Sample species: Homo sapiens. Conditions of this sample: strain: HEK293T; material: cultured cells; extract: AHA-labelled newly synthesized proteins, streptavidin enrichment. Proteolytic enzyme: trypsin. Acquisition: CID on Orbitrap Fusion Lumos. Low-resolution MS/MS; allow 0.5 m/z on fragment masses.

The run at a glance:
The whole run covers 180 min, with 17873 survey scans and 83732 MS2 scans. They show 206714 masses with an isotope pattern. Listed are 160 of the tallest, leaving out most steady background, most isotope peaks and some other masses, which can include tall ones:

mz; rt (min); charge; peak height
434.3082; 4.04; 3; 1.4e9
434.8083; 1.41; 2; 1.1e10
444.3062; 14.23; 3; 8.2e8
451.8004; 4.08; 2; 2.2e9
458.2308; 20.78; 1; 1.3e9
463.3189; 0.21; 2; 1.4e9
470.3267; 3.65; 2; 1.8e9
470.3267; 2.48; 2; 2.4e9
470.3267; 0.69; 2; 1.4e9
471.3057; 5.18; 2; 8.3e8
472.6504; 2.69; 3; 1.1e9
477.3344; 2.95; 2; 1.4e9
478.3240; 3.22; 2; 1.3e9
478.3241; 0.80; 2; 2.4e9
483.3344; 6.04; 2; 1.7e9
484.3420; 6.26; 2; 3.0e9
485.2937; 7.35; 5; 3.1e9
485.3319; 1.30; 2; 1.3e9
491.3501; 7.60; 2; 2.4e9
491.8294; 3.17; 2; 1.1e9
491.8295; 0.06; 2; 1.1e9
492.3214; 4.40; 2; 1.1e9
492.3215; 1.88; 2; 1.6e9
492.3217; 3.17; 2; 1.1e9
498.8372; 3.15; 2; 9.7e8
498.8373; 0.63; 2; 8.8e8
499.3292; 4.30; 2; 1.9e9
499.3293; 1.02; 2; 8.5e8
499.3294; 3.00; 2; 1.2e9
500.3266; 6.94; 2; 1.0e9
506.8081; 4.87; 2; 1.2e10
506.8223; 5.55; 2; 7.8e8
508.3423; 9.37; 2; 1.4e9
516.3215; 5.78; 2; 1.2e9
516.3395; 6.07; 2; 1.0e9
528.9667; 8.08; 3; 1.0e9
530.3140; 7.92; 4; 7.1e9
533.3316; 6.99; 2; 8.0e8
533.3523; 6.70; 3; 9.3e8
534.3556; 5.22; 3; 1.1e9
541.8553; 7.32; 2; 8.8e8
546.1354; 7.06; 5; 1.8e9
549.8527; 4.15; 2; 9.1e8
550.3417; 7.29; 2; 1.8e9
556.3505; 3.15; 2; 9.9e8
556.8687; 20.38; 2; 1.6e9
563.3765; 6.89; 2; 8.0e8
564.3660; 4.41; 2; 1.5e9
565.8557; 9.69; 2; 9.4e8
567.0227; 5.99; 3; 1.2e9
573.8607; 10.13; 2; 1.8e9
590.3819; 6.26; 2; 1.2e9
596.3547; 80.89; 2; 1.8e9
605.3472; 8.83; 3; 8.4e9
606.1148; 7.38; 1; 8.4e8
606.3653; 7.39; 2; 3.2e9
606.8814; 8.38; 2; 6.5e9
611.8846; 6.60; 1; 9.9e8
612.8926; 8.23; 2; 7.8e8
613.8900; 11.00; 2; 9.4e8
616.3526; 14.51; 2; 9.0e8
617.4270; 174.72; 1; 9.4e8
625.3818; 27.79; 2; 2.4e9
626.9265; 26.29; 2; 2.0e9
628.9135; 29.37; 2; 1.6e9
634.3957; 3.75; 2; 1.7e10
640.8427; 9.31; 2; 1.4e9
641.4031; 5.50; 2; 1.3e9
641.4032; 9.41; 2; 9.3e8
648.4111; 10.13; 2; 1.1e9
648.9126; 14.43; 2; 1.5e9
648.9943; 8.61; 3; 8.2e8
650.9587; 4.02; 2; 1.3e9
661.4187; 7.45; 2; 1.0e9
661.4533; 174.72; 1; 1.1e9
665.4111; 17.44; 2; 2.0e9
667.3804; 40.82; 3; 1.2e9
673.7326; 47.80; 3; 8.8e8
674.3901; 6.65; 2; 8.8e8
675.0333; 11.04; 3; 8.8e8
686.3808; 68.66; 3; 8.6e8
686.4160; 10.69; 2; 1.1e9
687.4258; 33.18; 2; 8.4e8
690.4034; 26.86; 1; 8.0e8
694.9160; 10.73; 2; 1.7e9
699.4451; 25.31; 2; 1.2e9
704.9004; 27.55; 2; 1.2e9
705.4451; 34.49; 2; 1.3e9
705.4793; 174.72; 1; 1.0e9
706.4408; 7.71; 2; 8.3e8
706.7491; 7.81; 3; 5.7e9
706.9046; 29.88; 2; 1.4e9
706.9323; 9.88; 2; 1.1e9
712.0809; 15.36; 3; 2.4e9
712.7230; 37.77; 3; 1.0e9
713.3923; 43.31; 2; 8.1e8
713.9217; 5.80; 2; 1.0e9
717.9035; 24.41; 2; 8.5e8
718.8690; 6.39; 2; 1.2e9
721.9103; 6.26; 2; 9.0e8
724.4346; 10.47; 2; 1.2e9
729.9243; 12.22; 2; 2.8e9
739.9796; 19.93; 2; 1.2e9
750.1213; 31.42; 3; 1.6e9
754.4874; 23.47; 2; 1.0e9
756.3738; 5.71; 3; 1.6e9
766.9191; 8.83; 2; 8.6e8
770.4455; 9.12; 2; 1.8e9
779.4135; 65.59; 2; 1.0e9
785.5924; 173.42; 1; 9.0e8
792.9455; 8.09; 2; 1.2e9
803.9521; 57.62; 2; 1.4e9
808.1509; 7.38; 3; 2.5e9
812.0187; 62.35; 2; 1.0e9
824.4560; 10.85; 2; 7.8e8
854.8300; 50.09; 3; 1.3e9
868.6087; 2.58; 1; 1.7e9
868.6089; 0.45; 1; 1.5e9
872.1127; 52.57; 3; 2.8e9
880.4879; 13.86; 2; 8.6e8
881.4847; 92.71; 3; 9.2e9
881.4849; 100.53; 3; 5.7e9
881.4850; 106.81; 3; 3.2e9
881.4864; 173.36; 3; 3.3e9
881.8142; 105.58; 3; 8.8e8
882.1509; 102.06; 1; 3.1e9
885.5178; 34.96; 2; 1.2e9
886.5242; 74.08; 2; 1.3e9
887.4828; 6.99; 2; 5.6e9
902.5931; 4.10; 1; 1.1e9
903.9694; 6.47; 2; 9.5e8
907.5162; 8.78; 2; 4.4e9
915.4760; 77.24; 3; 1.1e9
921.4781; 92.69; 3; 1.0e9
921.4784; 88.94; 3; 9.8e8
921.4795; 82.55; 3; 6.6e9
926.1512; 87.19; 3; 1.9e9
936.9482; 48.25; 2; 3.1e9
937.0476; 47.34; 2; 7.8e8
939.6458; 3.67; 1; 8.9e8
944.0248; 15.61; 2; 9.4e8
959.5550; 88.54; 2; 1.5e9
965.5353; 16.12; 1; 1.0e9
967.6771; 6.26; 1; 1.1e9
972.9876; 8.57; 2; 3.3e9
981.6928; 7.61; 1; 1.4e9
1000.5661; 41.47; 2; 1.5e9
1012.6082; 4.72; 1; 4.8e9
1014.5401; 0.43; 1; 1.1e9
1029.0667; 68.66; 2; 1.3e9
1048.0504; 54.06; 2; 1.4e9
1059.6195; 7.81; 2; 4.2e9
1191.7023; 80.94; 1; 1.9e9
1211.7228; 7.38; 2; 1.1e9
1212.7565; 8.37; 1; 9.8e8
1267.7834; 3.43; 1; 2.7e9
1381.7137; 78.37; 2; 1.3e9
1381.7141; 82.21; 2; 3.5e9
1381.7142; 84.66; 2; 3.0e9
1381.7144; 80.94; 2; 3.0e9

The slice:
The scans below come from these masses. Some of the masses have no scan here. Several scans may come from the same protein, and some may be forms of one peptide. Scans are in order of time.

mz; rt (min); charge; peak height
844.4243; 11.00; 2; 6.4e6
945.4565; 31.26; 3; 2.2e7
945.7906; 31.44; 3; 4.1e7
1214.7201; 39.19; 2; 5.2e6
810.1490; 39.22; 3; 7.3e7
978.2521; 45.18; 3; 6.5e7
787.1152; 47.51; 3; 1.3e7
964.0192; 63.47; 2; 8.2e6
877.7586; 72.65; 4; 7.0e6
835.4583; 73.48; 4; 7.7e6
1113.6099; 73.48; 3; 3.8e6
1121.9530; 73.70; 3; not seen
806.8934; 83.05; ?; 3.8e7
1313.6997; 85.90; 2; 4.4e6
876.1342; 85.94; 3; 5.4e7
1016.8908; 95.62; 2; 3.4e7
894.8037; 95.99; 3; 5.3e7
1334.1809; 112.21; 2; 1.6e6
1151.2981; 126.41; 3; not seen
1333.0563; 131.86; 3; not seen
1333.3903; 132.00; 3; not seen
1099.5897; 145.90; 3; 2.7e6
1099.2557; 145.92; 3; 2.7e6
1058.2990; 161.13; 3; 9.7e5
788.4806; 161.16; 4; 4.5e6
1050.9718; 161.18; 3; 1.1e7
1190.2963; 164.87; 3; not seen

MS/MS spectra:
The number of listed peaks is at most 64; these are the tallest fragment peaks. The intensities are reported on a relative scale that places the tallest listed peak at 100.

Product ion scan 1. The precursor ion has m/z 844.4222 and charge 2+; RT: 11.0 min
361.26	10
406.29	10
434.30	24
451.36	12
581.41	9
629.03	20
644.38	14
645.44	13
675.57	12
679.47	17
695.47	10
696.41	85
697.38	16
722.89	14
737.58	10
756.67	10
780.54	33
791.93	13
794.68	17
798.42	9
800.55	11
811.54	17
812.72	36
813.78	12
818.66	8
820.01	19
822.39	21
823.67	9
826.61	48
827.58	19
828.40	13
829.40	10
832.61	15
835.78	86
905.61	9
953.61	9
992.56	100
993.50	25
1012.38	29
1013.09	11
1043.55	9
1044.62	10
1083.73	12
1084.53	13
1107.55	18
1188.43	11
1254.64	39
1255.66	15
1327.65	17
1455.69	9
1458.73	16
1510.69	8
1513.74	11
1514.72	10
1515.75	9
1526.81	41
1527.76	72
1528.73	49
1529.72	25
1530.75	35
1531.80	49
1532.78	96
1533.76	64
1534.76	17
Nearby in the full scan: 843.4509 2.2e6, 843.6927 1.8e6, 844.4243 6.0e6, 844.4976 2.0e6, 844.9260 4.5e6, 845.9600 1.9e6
Plausible peptides:
* (+304.21)-EFDSSTLNESVR, probability 0.99
Peaks accounted for: [(361.26, "y3"), (905.61, "y8"), (992.56, "y9"), (1107.55, "y10"), (1254.64, "y11"), (434.30, "b1"), (581.41, "b2"), (696.41, "b3"), (1084.53, "b7"), (1327.65, "b9"), (1513.74, "b11"), (406.29, "a1"), (835.78, "parent-H2O 2+"), (697.38, "b3 M+1"), (993.50, "y9 M+1"), (1255.66, "y11 M+1"), (1514.72, "b11 M+1")]

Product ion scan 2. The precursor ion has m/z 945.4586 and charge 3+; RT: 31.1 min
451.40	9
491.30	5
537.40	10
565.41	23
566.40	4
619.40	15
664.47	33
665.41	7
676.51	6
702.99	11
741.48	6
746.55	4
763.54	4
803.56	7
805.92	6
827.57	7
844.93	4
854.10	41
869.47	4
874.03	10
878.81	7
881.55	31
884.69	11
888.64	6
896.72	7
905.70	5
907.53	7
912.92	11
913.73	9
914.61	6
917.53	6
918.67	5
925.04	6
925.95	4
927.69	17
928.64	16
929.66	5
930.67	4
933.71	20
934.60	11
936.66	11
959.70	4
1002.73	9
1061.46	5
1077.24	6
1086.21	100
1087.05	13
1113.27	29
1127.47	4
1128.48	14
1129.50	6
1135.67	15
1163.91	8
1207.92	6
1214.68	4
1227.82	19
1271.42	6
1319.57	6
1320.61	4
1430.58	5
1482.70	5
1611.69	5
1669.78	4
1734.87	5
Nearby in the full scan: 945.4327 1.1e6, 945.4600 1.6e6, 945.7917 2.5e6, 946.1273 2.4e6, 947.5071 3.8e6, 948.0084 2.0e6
Plausible peptides:
* (+304.21)-WQPDTEEEYEDSSGNVVNK(+304.21), probability 0.99
Peaks accounted for: [(451.40, "y1"), (565.41, "y2"), (664.47, "y3"), (763.54, "y4"), (934.60, "y6"), (1002.73, "y15 2+"), (491.30, "b1"), (619.40, "b2"), (1061.46, "b6"), (1319.57, "b8"), (1482.70, "b9"), (1611.69, "b10"), (907.53, "b12 2+"), (1086.21, "b16 2+"), (1135.67, "b17 2+"), (746.55, "y4-NH3"), (917.53, "y6-NH3"), (566.40, "y2 M+1"), (665.41, "y3 M+1"), (1320.61, "b8 M+1")]

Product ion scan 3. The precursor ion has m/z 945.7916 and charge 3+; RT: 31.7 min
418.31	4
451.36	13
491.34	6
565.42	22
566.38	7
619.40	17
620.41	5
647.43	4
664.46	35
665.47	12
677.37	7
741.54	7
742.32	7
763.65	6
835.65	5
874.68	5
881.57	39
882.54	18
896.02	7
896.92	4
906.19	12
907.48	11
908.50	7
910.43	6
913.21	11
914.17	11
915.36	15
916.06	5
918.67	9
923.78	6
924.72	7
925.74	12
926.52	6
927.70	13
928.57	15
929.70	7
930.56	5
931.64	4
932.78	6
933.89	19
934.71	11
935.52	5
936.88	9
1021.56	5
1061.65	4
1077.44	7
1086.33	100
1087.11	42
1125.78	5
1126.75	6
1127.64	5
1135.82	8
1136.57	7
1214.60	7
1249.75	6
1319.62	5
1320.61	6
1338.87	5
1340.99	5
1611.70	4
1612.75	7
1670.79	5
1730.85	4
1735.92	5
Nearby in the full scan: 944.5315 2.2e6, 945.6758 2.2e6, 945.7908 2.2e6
Plausible peptides:
* (+304.21)-WQPDTEEEYEDSSGNVVNK(+304.21) at M+1, probability 0.85
* none of these, probability 0.15
Peaks accounted for: [(451.36, "y1"), (565.42, "y2"), (664.46, "y3"), (763.65, "y4"), (1021.56, "y7"), (491.34, "b1"), (619.40, "b2"), (1061.65, "b6"), (1319.62, "b8"), (1611.70, "b10"), (907.48, "b12 2+"), (1086.33, "b16 2+"), (647.43, "y3-NH3"), (566.38, "y2 M+1"), (620.41, "b2 M+1"), (665.47, "y3 M+1")]

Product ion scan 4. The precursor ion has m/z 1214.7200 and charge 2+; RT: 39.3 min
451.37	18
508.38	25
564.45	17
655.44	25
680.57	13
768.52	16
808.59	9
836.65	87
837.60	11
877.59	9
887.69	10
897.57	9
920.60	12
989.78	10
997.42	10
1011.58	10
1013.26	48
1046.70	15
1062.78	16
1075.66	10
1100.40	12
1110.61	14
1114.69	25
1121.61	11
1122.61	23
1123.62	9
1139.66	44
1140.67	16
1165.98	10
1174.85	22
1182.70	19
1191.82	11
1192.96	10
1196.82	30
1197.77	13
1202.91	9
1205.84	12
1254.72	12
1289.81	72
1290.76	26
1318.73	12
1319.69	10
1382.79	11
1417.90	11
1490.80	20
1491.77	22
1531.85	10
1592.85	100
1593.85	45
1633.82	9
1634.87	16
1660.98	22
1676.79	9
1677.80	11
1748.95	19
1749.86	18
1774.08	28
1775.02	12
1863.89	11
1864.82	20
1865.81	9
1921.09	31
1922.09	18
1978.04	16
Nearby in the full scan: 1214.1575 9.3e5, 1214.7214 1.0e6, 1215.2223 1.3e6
Plausible peptides:
* (+304.21)-VK(+304.21)PLQDQNELFGK(+304.21), probability 0.99
Peaks accounted for: [(451.37, "y1"), (508.38, "y2"), (655.44, "y3"), (768.52, "y4"), (897.57, "y5"), (1011.58, "y6"), (1139.66, "y7"), (1254.72, "y8"), (1382.79, "y9"), (1592.85, "y11"), (1013.26, "y12 2+"), (836.65, "b2"), (1046.70, "b4"), (1174.85, "b5"), (1289.81, "b6"), (1417.90, "b7"), (1531.85, "b8"), (1660.98, "b9"), (1774.08, "b10"), (887.69, "b10 2+"), (1921.09, "b11"), (1978.04, "b12"), (989.78, "b12 2+"), (1122.61, "y7-NH3"), (808.59, "a2"), (1205.84, "parent-H2O 2+"), (837.60, "b2 M+1"), (1123.62, "y7-NH3 M+1"), (1140.67, "y7 M+1"), (1290.76, "b6 M+1"), (1593.85, "y11 M+1"), (1775.02, "b10 M+1"), (1922.09, "b11 M+1")]

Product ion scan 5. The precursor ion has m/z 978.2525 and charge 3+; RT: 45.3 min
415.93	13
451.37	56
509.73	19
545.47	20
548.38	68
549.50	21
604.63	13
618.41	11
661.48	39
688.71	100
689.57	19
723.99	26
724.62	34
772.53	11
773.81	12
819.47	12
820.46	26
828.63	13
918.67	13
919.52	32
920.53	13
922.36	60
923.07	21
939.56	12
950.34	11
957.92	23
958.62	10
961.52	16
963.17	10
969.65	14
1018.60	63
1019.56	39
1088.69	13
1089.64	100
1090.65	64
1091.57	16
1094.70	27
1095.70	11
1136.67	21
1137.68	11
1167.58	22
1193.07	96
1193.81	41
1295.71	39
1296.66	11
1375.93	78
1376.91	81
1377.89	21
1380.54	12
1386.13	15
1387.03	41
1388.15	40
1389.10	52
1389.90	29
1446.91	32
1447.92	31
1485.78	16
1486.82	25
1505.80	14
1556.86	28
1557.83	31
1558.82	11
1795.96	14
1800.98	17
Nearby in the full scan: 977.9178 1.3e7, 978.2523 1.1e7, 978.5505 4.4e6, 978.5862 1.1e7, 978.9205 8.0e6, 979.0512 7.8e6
Plausible peptides:
* (+304.21)-QGQETAVAPSLVAPALNK(+304.21)PK(+304.21) at M+1, probability 0.80
* none of these, probability 0.20
Peaks accounted for: [(451.37, "y1"), (548.38, "y2"), (1094.70, "y4"), (604.63, "y5 2+"), (1375.93, "y7"), (688.71, "y7 2+"), (1446.91, "y8"), (723.99, "y8 2+"), (773.81, "y9 2+"), (922.36, "y12 2+"), (957.92, "y13 2+"), (772.53, "y17 3+"), (618.41, "b3"), (1018.60, "b7"), (1089.64, "b8"), (545.47, "b8 2+"), (1485.78, "b12"), (1556.86, "b13"), (1193.07, "b18 2+"), (820.46, "a5"), (919.52, "b6 or b16 2+"), (549.50, "y2 M+1"), (1019.56, "b7 M+1"), (1090.65, "b8 M+1"), (1095.70, "y4 M+1"), (1376.91, "y7 M+1"), (1447.92, "y8 M+1"), (1557.83, "b13 M+1")]

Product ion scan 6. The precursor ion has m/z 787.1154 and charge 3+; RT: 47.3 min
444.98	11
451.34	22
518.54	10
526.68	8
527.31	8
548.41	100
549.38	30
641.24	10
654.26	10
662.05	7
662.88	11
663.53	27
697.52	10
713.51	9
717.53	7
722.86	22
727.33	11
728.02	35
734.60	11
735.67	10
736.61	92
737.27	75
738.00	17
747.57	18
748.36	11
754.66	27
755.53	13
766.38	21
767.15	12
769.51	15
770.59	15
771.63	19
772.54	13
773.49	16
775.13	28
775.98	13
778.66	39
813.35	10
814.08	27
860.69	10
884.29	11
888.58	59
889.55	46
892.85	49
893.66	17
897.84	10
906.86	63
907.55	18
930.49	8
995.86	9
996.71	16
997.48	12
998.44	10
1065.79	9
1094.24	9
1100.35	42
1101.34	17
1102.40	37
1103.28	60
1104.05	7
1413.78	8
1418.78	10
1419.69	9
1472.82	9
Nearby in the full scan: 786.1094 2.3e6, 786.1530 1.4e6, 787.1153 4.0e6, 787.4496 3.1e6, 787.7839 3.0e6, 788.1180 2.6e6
Plausible peptides:
* (+304.21)-K(+304.21)WENGTFPGWPK(+304.21), probability 0.99
Peaks accounted for: [(451.34, "y1"), (548.41, "y2"), (734.60, "y3"), (888.58, "y5"), (444.98, "y5 2+"), (518.54, "y6 2+"), (526.68, "b3 2+"), (662.88, "b6 2+"), (736.61, "b7 2+"), (813.35, "b9 2+"), (906.86, "b10 2+"), (717.53, "y3-NH3"), (773.49, "y4-H2O"), (1418.78, "y10-H2O"), (549.38, "y2 M+1"), (1419.69, "y10-H2O M+1")]

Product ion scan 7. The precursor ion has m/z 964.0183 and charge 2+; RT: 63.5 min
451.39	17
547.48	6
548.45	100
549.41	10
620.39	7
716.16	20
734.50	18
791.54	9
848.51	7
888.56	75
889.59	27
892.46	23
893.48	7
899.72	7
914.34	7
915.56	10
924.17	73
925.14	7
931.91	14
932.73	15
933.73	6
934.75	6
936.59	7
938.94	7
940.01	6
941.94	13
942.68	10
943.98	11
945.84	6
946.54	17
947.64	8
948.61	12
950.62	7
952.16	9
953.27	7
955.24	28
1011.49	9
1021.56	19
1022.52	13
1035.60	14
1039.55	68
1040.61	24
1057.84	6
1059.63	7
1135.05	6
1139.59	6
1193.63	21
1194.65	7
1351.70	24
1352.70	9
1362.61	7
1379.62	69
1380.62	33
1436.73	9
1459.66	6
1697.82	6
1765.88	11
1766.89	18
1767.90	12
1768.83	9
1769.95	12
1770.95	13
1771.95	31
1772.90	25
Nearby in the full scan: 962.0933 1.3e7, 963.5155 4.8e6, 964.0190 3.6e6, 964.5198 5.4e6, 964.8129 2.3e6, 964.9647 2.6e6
Against scan 6, this peptide measures about 432.30 Da lighter. Shared peaks include that scan's y1, y2 and y5.
Plausible peptides:
* (+304.21)-WENGTFPGWPK(+304.21), probability 0.99
Peaks accounted for: [(451.39, "y1"), (548.45, "y2"), (791.54, "y4"), (888.56, "y5"), (1035.60, "y6"), (1436.73, "y10"), (620.39, "b2"), (892.46, "b5"), (1039.55, "b6"), (1379.62, "b9"), (1021.56, "b6-H2O"), (1362.61, "b9-NH3"), (1459.66, "b10-NH3"), (1351.70, "a9"), (734.50, "y3 or b3"), (1193.63, "b8 or y8"), (955.24, "parent-H2O 2+"), (549.41, "y2 M+1"), (889.59, "y5 M+1"), (893.48, "b5 M+1"), (1040.61, "b6 M+1"), (1380.62, "b9 M+1")]

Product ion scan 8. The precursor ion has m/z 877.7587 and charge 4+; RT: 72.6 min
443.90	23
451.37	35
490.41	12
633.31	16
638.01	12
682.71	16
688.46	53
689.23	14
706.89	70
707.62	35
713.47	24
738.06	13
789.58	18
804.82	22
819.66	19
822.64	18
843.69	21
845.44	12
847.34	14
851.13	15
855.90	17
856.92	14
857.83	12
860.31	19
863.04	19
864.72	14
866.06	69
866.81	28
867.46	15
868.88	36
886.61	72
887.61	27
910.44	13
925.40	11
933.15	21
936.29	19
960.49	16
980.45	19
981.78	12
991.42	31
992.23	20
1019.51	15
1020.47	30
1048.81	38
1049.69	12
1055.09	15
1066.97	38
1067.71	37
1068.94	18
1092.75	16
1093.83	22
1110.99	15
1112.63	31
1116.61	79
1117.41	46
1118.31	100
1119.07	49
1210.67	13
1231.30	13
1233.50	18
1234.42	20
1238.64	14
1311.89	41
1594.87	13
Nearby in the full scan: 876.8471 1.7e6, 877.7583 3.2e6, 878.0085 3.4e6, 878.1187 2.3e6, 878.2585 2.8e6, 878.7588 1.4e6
Plausible peptides:
* (+304.21)-MMENGIK(+304.21)PVYVFDGK(+304.21)PPQLK(+304.21), probability 0.99
Peaks accounted for: [(451.37, "y1"), (789.58, "y4"), (886.61, "y5"), (443.90, "y5 2+"), (688.46, "y7 2+"), (819.66, "y9 2+"), (868.88, "y10 2+"), (1048.81, "y13 2+"), (843.69, "y14 3+"), (867.46, "b5"), (980.45, "b6"), (706.89, "b7 2+"), (936.29, "b11 2+"), (1066.97, "b13 2+"), (1311.89, "b15 2+"), (887.61, "y5 M+1")]

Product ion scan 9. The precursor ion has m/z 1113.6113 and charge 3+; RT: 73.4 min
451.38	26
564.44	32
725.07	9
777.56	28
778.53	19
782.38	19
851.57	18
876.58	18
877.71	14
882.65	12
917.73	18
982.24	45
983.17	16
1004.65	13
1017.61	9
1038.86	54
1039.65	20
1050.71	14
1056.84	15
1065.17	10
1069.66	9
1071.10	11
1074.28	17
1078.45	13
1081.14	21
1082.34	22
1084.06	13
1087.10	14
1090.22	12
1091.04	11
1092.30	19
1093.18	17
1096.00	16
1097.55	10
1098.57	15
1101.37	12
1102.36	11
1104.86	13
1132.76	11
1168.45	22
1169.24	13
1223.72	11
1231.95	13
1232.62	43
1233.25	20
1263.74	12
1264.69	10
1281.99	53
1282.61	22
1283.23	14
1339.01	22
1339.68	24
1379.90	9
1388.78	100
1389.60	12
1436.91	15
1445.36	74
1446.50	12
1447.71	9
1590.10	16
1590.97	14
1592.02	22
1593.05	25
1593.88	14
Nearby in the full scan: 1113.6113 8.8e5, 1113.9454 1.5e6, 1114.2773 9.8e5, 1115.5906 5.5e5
Plausible peptides:
* (+304.21)-K(+304.21)NPGVGNGDDEAAELMQQVNVLK(+304.21), probability 0.99
Peaks accounted for: [(451.38, "y1"), (564.44, "y2"), (777.56, "y4"), (876.58, "y5"), (1004.65, "y6"), (1132.76, "y7"), (1263.74, "y8"), (851.57, "b2"), (1104.86, "b5"), (917.73, "b13 2+"), (982.24, "b14 2+"), (1038.86, "b15 2+"), (1168.45, "b17 2+"), (1232.62, "b18 2+"), (1281.99, "b19 2+"), (1339.01, "b20 2+"), (1264.69, "y8 M+1")]

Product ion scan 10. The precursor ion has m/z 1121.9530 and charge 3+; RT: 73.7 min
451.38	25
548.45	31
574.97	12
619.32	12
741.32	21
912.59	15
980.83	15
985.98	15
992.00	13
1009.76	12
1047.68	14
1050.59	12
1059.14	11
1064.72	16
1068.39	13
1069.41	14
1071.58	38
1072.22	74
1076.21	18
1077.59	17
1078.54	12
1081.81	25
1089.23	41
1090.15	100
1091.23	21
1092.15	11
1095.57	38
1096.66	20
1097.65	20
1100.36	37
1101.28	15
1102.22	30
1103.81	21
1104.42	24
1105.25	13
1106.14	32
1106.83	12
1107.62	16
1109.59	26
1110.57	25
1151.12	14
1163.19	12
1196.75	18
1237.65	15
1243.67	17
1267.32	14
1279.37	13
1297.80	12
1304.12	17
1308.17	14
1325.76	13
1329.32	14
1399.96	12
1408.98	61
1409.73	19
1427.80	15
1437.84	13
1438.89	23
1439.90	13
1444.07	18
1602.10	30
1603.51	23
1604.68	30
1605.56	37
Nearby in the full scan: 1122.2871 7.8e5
Plausible peptides:
* (+304.21)-GSSAVSGGSTAAMITETIIETDK(+304.21)PK(+304.21), probability 0.90
Peaks accounted for: [(451.38, "y1"), (548.45, "y2"), (980.83, "y3"), (1196.75, "y5"), (1325.76, "y6"), (1438.89, "y7"), (1095.57, "b10"), (1237.65, "b12"), (619.32, "b12 2+"), (741.32, "b14 2+"), (1408.98, "b23 2+"), (1077.59, "b10-H2O"), (1399.96, "b23-H2O 2+"), (1078.54, "b10-H2O M+1"), (1096.66, "b10 M+1"), (1439.90, "y7 M+1")]

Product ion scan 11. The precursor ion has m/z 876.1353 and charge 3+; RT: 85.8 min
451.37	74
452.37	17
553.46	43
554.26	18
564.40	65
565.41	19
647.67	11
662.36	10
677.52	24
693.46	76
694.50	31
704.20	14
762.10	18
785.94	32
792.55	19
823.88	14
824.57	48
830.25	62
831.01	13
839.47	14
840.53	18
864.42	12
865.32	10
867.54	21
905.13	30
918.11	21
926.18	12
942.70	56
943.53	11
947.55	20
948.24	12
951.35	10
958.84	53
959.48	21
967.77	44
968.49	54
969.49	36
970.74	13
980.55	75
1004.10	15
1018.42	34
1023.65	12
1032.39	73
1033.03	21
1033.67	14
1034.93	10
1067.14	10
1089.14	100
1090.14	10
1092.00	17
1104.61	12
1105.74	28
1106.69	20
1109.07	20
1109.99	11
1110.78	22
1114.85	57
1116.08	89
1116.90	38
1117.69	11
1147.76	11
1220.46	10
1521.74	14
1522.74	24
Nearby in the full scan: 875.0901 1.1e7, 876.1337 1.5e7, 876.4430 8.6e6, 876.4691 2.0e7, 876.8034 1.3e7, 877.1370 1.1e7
Plausible peptides:
* EAHQLFLEPEVLDPESVELK(+304.21), probability 0.99
Peaks accounted for: [(451.37, "y1"), (564.40, "y2"), (693.46, "y3"), (792.55, "y4"), (1105.74, "y7"), (553.46, "y7 2+"), (830.25, "y12 2+"), (839.47, "b7"), (968.49, "b8"), (647.67, "b11 2+"), (704.20, "b12 2+"), (1521.74, "b13"), (918.11, "b16 2+"), (967.77, "b17 2+"), (1032.39, "b18 2+"), (452.37, "y1 M+1"), (565.41, "y2 M+1"), (694.50, "y3 M+1"), (969.49, "b8 M+1"), (1106.69, "y7 M+1")]

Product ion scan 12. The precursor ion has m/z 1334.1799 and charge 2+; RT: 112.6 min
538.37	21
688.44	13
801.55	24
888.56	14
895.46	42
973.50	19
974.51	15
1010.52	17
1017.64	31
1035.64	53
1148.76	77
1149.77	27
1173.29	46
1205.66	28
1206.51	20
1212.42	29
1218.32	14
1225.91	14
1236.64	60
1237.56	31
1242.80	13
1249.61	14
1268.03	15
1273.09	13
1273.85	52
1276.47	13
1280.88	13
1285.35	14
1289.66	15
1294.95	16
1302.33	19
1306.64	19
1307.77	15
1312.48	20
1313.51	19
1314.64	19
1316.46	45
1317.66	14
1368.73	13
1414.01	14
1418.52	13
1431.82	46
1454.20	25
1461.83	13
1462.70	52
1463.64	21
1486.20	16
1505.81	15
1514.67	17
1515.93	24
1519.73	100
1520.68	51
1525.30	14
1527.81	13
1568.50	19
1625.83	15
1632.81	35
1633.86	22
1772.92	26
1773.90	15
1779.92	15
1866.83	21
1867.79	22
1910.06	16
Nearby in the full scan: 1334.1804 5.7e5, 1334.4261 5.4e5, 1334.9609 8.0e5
Plausible peptides:
* (+304.21)-PQTGLSFLGPEPEDLEDLYSR, probability 0.99
Peaks accounted for: [(538.37, "y4"), (895.46, "y7"), (1010.52, "y8"), (1236.64, "y10"), (1462.70, "y12"), (1519.73, "y13"), (1632.81, "y14"), (1779.92, "y15"), (1866.83, "y16"), (688.44, "b4"), (801.55, "b5"), (888.56, "b6"), (1035.64, "b7"), (1148.76, "b8"), (1205.66, "b9"), (1431.82, "b11"), (1772.92, "b14"), (1017.64, "b7-H2O"), (1149.77, "b8 M+1"), (1206.51, "b9 M+1"), (1237.56, "y10 M+1"), (1463.64, "y12 M+1"), (1520.68, "y13 M+1"), (1633.86, "y14 M+1"), (1773.90, "b14 M+1"), (1867.79, "y16 M+1")]

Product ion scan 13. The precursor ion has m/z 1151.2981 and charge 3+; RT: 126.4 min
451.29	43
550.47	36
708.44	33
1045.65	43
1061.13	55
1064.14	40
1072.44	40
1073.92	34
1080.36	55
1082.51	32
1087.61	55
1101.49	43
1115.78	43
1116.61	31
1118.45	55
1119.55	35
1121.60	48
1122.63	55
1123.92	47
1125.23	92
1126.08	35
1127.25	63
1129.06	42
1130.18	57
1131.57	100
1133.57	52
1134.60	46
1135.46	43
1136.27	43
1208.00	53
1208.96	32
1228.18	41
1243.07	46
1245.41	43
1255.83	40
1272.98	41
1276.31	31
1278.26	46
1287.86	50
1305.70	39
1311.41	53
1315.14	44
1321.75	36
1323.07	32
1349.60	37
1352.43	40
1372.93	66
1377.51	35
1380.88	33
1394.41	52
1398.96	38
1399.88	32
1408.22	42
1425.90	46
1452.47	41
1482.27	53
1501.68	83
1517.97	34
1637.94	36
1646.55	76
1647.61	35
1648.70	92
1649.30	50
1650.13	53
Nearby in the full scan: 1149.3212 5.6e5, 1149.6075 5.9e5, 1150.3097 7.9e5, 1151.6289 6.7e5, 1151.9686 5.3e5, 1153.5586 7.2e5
Plausible peptides:
* (+304.21)-LQQELEFLEVQEEYIK(+304.21)DEQK(+304.21) at M+1, probability 0.30
* (+304.21)-LQQELEFLEVQ(+0.98)EEYIK(+304.21)DEQK(+304.21), probability 0.15
* none of these, probability 0.55
The extra dalton could be deamidation or an isotope peak.
Peaks accounted for (best match): [(451.29, "y1"), (708.44, "y3"), (1255.83, "y5"), (1073.92, "y12 2+"), (1130.18, "y13 2+"), (1045.65, "b6"), (1305.70, "b8"), (1315.14, "b16 2+")]

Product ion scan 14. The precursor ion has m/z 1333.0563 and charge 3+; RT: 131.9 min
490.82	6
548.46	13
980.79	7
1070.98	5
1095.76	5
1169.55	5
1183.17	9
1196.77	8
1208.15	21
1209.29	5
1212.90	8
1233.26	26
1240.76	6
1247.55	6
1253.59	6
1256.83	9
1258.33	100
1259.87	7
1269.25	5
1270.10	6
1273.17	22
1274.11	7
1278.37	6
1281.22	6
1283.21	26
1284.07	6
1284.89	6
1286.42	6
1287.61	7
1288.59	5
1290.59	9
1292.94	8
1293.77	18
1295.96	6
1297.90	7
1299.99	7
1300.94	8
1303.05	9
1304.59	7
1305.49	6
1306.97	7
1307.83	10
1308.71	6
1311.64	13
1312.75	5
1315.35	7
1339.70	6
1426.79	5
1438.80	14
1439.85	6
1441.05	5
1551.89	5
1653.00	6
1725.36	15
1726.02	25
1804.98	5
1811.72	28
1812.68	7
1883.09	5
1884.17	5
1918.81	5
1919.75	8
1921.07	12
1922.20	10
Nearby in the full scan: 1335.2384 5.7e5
Relative to scan 10, this peptide measures about 633.31 Da heavier. Shared peaks include scan 10's y2, y3, y5 and y7. Shifted by that mass, divided by the ion's charge: scan 10's b23 2+ to 1725.36 (b30 2+ here).
Plausible peptides:
* (+304.21)-APGFGGFGSSAVSGGSTAAMITETIIETDK(+304.21)PK(+304.21), probability 0.90
Peaks accounted for: [(548.46, "y2"), (980.79, "y3"), (490.82, "y3 2+"), (1095.76, "y4"), (1196.77, "y5"), (1438.80, "y7"), (1551.89, "y8"), (1653.00, "y9"), (1883.09, "y11"), (1286.42, "y19 2+"), (1811.72, "y31 2+"), (1208.15, "y31 3+"), (1169.55, "b10"), (1240.76, "b11"), (1339.70, "b12"), (1426.79, "b13"), (1725.36, "b30 2+"), (1307.83, "y6-H2O"), (1311.64, "a12"), (1439.85, "y7 M+1"), (1884.17, "y11 M+1")]

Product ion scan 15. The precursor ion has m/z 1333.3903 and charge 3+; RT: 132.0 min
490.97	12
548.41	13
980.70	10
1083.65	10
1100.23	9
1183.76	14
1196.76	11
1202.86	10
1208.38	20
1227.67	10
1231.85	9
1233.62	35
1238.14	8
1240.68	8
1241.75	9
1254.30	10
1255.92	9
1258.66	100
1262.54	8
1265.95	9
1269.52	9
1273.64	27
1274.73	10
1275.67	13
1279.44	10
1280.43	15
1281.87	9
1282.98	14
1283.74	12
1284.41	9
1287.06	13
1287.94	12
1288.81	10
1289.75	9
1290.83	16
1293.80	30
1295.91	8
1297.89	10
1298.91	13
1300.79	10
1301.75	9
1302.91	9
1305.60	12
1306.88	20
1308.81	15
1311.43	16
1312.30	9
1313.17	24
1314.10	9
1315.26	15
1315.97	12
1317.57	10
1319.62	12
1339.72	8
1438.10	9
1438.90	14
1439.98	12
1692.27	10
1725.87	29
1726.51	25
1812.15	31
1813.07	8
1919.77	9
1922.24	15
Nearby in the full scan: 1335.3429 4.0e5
Plausible peptides:
* (+304.21)-APGFGGFGSSAVSGGSTAAMITETIIETDK(+304.21)PK(+304.21) at M+1, probability 0.60
* none of these, probability 0.40
Peaks accounted for: [(548.41, "y2"), (980.70, "y3"), (490.97, "y3 2+"), (1196.76, "y5"), (1438.90, "y7"), (1240.68, "b11"), (1339.72, "b12"), (1280.43, "b25 2+"), (1308.81, "y6-NH3"), (1439.98, "y7 M+1")]

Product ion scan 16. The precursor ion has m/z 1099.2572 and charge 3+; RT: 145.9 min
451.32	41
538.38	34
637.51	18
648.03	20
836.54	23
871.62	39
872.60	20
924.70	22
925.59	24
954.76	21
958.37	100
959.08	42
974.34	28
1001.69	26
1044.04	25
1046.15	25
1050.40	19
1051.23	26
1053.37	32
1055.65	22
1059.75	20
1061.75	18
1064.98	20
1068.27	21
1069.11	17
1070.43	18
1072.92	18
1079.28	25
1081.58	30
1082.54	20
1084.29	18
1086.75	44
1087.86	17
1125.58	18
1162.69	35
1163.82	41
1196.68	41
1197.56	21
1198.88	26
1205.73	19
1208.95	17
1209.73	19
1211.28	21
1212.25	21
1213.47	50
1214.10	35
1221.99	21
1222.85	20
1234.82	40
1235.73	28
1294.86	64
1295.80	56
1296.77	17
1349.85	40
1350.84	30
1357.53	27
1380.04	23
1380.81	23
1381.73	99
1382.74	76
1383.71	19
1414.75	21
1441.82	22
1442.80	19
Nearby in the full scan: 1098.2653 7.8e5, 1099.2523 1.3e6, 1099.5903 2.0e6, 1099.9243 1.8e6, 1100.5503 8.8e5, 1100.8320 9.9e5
Plausible peptides:
* (+304.21)-SGSLEFSIAGQPNDFFPVQVSFVSK(+304.21), probability 0.99
Peaks accounted for: [(451.32, "y1"), (538.38, "y2"), (637.51, "y3"), (871.62, "y5"), (1294.86, "y9"), (648.03, "y9 2+"), (1441.82, "y10"), (958.37, "y14 2+"), (925.59, "b6"), (1125.58, "b8"), (1196.68, "b9"), (1381.73, "b11"), (1001.69, "b16 2+"), (1163.82, "b19 2+"), (1213.47, "b20 2+"), (1050.40, "b17 2+ or y16 2+"), (872.60, "y5 M+1"), (1197.56, "b9 M+1"), (1295.80, "y9 M+1"), (1382.74, "b11 M+1"), (1442.80, "y10 M+1")]

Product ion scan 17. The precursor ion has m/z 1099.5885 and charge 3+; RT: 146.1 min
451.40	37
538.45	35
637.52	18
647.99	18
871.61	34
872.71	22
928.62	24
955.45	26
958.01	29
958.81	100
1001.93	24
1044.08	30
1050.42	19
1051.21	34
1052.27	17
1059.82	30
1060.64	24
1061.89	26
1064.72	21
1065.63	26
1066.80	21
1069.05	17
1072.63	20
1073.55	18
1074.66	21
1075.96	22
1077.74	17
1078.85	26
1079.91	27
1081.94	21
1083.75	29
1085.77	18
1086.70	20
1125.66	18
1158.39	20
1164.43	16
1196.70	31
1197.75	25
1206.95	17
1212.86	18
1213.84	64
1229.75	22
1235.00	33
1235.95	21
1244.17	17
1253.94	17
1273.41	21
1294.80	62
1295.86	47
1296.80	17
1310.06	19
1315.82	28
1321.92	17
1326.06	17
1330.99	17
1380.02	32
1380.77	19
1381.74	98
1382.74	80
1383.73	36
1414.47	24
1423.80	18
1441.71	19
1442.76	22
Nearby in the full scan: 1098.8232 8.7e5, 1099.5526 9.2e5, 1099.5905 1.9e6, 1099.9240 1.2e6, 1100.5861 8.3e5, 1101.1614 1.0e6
Plausible peptides:
* (+304.21)-SGSLEFSIAGQPN(+0.98)DFFPVQVSFVSK(+304.21), probability 0.50
* (+304.21)-SGSLEFSIAGQ(+0.98)PNDFFPVQVSFVSK(+304.21), probability 0.45
Positional isomers that this scan does not fully resolve.
Peaks accounted for (best match): [(451.40, "y1"), (538.45, "y2"), (637.52, "y3"), (871.61, "y5"), (1197.75, "y8"), (1294.80, "y9"), (647.99, "y9 2+"), (958.81, "y14 2+"), (1051.21, "y16 2+"), (1086.70, "y17 2+"), (1125.66, "b8"), (1196.70, "b9"), (1381.74, "b11"), (928.62, "b15 2+"), (1164.43, "b19 2+"), (1213.84, "b20 2+"), (1330.99, "b22 2+"), (1380.02, "b23 2+"), (1077.74, "y17-H2O 2+"), (1321.92, "b22-H2O 2+"), (1423.80, "b24 2+ or y10-H2O"), (872.71, "y5 M+1"), (1295.86, "y9 M+1"), (1382.74, "b11 M+1")]

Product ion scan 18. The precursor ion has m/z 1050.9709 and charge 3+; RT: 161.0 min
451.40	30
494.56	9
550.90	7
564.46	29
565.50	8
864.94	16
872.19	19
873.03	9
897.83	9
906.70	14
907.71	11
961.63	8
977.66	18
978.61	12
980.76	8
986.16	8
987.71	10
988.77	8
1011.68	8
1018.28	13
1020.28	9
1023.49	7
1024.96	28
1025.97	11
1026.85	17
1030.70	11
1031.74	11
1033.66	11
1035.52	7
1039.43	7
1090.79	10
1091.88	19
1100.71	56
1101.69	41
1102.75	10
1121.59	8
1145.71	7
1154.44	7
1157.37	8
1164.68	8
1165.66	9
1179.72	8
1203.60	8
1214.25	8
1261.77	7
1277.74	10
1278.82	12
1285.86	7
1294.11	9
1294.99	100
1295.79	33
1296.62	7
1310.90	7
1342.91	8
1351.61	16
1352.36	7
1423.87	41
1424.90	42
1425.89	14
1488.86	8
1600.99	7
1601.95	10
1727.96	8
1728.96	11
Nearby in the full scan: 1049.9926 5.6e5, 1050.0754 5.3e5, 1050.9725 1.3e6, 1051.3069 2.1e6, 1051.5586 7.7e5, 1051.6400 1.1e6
Plausible peptides:
* (+304.21)-GIEGVQVIPLIPGAGEIIIADNIIK(+304.21), probability 0.90
Peaks accounted for: [(451.40, "y1"), (564.46, "y2"), (906.70, "y5"), (977.66, "y6"), (1090.79, "y7"), (1727.96, "y14"), (864.94, "y14 2+"), (987.71, "b7"), (494.56, "b7 2+"), (1100.71, "b8"), (550.90, "b8 2+"), (1310.90, "b10"), (1423.87, "b11"), (1179.72, "b9-H2O"), (565.50, "y2 M+1"), (978.61, "y6 M+1"), (988.77, "b7 M+1"), (1101.69, "b8 M+1"), (1424.90, "b11 M+1"), (1728.96, "y14 M+1")]

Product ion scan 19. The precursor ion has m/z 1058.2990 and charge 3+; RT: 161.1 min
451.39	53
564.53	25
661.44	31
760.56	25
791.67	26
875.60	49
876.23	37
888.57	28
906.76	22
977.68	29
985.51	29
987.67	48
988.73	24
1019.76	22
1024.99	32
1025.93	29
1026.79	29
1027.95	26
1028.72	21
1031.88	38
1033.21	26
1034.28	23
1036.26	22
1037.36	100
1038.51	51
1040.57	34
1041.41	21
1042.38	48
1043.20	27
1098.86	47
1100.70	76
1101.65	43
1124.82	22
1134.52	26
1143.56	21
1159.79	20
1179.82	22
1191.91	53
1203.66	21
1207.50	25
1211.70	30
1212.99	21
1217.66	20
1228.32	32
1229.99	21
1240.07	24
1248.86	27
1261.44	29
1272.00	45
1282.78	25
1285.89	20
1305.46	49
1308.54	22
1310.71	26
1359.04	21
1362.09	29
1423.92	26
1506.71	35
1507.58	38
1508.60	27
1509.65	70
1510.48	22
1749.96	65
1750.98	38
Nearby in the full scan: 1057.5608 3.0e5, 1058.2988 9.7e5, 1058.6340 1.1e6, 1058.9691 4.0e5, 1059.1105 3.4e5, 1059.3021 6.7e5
Compared with scan 18, this peptide measures about 21.98 Da heavier. Recurring here: scan 18's b7, b8, b10, b11, y1, y2, y5 and y6. Shifted by that mass, divided by the ion's charge: scan 18's y14 to 1749.96, y14 2+ to 875.60.
Plausible peptides:
* (+304.21)-GIEGVQVIPLIPGAGEIIIADNIIK(+304.21) + a sodium ion in place of a proton (+21.982 Da) (site open), probability 0.90
Peaks accounted for: [(451.39, "y1"), (564.53, "y2"), (791.67, "y4"), (906.76, "y5"), (977.68, "y6"), (1749.96, "y14"), (875.60, "y14 2+"), (1037.36, "y17 2+"), (1143.56, "y19 2+"), (1207.50, "y20 2+"), (661.44, "b4"), (760.56, "b5"), (888.57, "b6"), (987.67, "b7"), (1100.70, "b8"), (1310.71, "b10"), (1423.92, "b11"), (985.51, "b17 2+"), (1042.38, "b18 2+"), (1098.86, "b19 2+"), (1191.91, "b21 2+"), (1248.86, "b22 2+"), (1305.46, "b23 2+"), (1362.09, "b24 2+"), (1179.82, "b9-H2O"), (1033.21, "b18-H2O 2+"), (1134.52, "b20 2+ or y19-H2O 2+"), (1101.65, "b8 M+1"), (1750.98, "y14 M+1")]

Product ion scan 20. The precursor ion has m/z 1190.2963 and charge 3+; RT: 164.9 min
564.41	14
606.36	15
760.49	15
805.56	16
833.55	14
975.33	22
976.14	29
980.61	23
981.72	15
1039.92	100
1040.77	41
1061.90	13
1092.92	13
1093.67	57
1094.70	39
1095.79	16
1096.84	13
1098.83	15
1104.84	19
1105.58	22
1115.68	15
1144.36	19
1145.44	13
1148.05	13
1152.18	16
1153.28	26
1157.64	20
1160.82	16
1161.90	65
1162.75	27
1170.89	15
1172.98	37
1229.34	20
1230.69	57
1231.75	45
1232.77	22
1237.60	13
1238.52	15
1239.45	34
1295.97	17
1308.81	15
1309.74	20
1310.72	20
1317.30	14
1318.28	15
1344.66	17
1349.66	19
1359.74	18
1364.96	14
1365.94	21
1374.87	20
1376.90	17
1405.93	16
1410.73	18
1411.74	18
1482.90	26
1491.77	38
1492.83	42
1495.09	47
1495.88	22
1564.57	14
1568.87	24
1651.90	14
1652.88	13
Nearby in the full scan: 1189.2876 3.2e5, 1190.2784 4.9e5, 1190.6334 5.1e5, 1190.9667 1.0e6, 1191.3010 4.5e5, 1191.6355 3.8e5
Plausible peptides:
* (+304.21)-SVDLNFLPSVDPETVLQTGHELLSELQQR, probability 0.90
Peaks accounted for: [(760.49, "y6"), (1115.68, "y9"), (1309.74, "y11"), (1410.73, "y12"), (1651.90, "y14"), (1039.92, "y18 2+"), (606.36, "b3"), (833.55, "b5"), (980.61, "b6"), (1093.67, "b7"), (1376.90, "b10"), (1491.77, "b11"), (805.56, "a5"), (1359.74, "b10-NH3 or y24-H2O 2+"), (981.72, "b6 M+1"), (1094.70, "b7 M+1"), (1310.72, "y11 M+1"), (1411.74, "y12 M+1"), (1492.83, "b11 M+1"), (1652.88, "y14 M+1")]

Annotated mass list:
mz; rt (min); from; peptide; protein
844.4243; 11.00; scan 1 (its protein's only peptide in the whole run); (+304.21)-EFDSSTLNESVR; YIPF6 (rests on one peptide)
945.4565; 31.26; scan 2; (+304.21)-WQPDTEEEYEDSSGNVVNK(+304.21); SF3A3
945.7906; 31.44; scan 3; (+304.21)-WQPDTEEEYEDSSGNVVNK(+304.21) at M+1; SF3A3
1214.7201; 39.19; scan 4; (+304.21)-VK(+304.21)PLQDQNELFGK(+304.21); SF3A3
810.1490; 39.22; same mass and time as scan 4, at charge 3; (+304.21)-VK(+304.21)PLQDQNELFGK(+304.21); SF3A3
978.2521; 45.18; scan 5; (+304.21)-QGQETAVAPSLVAPALNK(+304.21)PK(+304.21) at M+1 (uncertain); MAPRE1, if the peptide is right
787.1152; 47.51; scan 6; (+304.21)-K(+304.21)WENGTFPGWPK(+304.21); SF3A3
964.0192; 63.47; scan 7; (+304.21)-WENGTFPGWPK(+304.21); SF3A3
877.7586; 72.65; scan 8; (+304.21)-MMENGIK(+304.21)PVYVFDGK(+304.21)PPQLK(+304.21); FEN1
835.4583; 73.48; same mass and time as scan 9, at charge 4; (+304.21)-K(+304.21)NPGVGNGDDEAAELMQQVNVLK(+304.21); MAPRE1
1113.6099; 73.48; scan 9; (+304.21)-K(+304.21)NPGVGNGDDEAAELMQQVNVLK(+304.21); MAPRE1
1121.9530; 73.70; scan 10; (+304.21)-GSSAVSGGSTAAMITETIIETDK(+304.21)PK(+304.21); ARCN1
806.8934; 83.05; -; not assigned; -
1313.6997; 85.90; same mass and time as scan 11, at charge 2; EAHQLFLEPEVLDPESVELK(+304.21); FEN1
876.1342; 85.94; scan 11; EAHQLFLEPEVLDPESVELK(+304.21); FEN1
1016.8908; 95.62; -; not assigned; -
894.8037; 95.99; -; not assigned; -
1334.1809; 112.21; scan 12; (+304.21)-PQTGLSFLGPEPEDLEDLYSR; PSMC4
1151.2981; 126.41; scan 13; (+304.21)-LQQELEFLEVQEEYIK(+304.21)DEQK(+304.21) at M+1 (only a guess); PSMC4, if the peptide is right
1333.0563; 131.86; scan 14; (+304.21)-APGFGGFGSSAVSGGSTAAMITETIIETDK(+304.21)PK(+304.21); ARCN1
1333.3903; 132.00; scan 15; (+304.21)-APGFGGFGSSAVSGGSTAAMITETIIETDK(+304.21)PK(+304.21) at M+1 (uncertain); ARCN1, if the peptide is right
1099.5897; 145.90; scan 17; (+304.21)-SGSLEFSIAGQPN(+0.98)DFFPVQVSFVSK(+304.21) (site uncertain); ARCN1
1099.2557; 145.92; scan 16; (+304.21)-SGSLEFSIAGQPNDFFPVQVSFVSK(+304.21); ARCN1
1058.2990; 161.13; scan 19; (+304.21)-GIEGVQVIPLIPGAGEIIIADNIIK(+304.21), carrying a sodium ion in place of a proton (+21.982 Da) at an undetermined site; ABCD3
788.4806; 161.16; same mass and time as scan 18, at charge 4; (+304.21)-GIEGVQVIPLIPGAGEIIIADNIIK(+304.21); ABCD3
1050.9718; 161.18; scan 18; (+304.21)-GIEGVQVIPLIPGAGEIIIADNIIK(+304.21); ABCD3
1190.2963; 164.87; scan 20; (+304.21)-SVDLNFLPSVDPETVLQTGHELLSELQQR; SESTD1

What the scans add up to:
- Scans 2, 3, 4, 6 and 7: 4 peptides of Splicing factor 3A subunit 3 (SF3A3, Q12874). These scans cover residues 200-212, 220-231 and 471-489 of its 501 residues.
- Scans 8 and 11: 2 peptides of Flap endonuclease 1 (FEN1, P39748). These scans cover residues 74-93 and 278-297 of its 380 residues.
- Scans 10, 14, 16 and 17: 3 peptides of Coatomer subunit delta (ARCN1, P48444). These scans cover residues 180-211 and 451-475 of its 511 residues. Scan 15 may belong here too.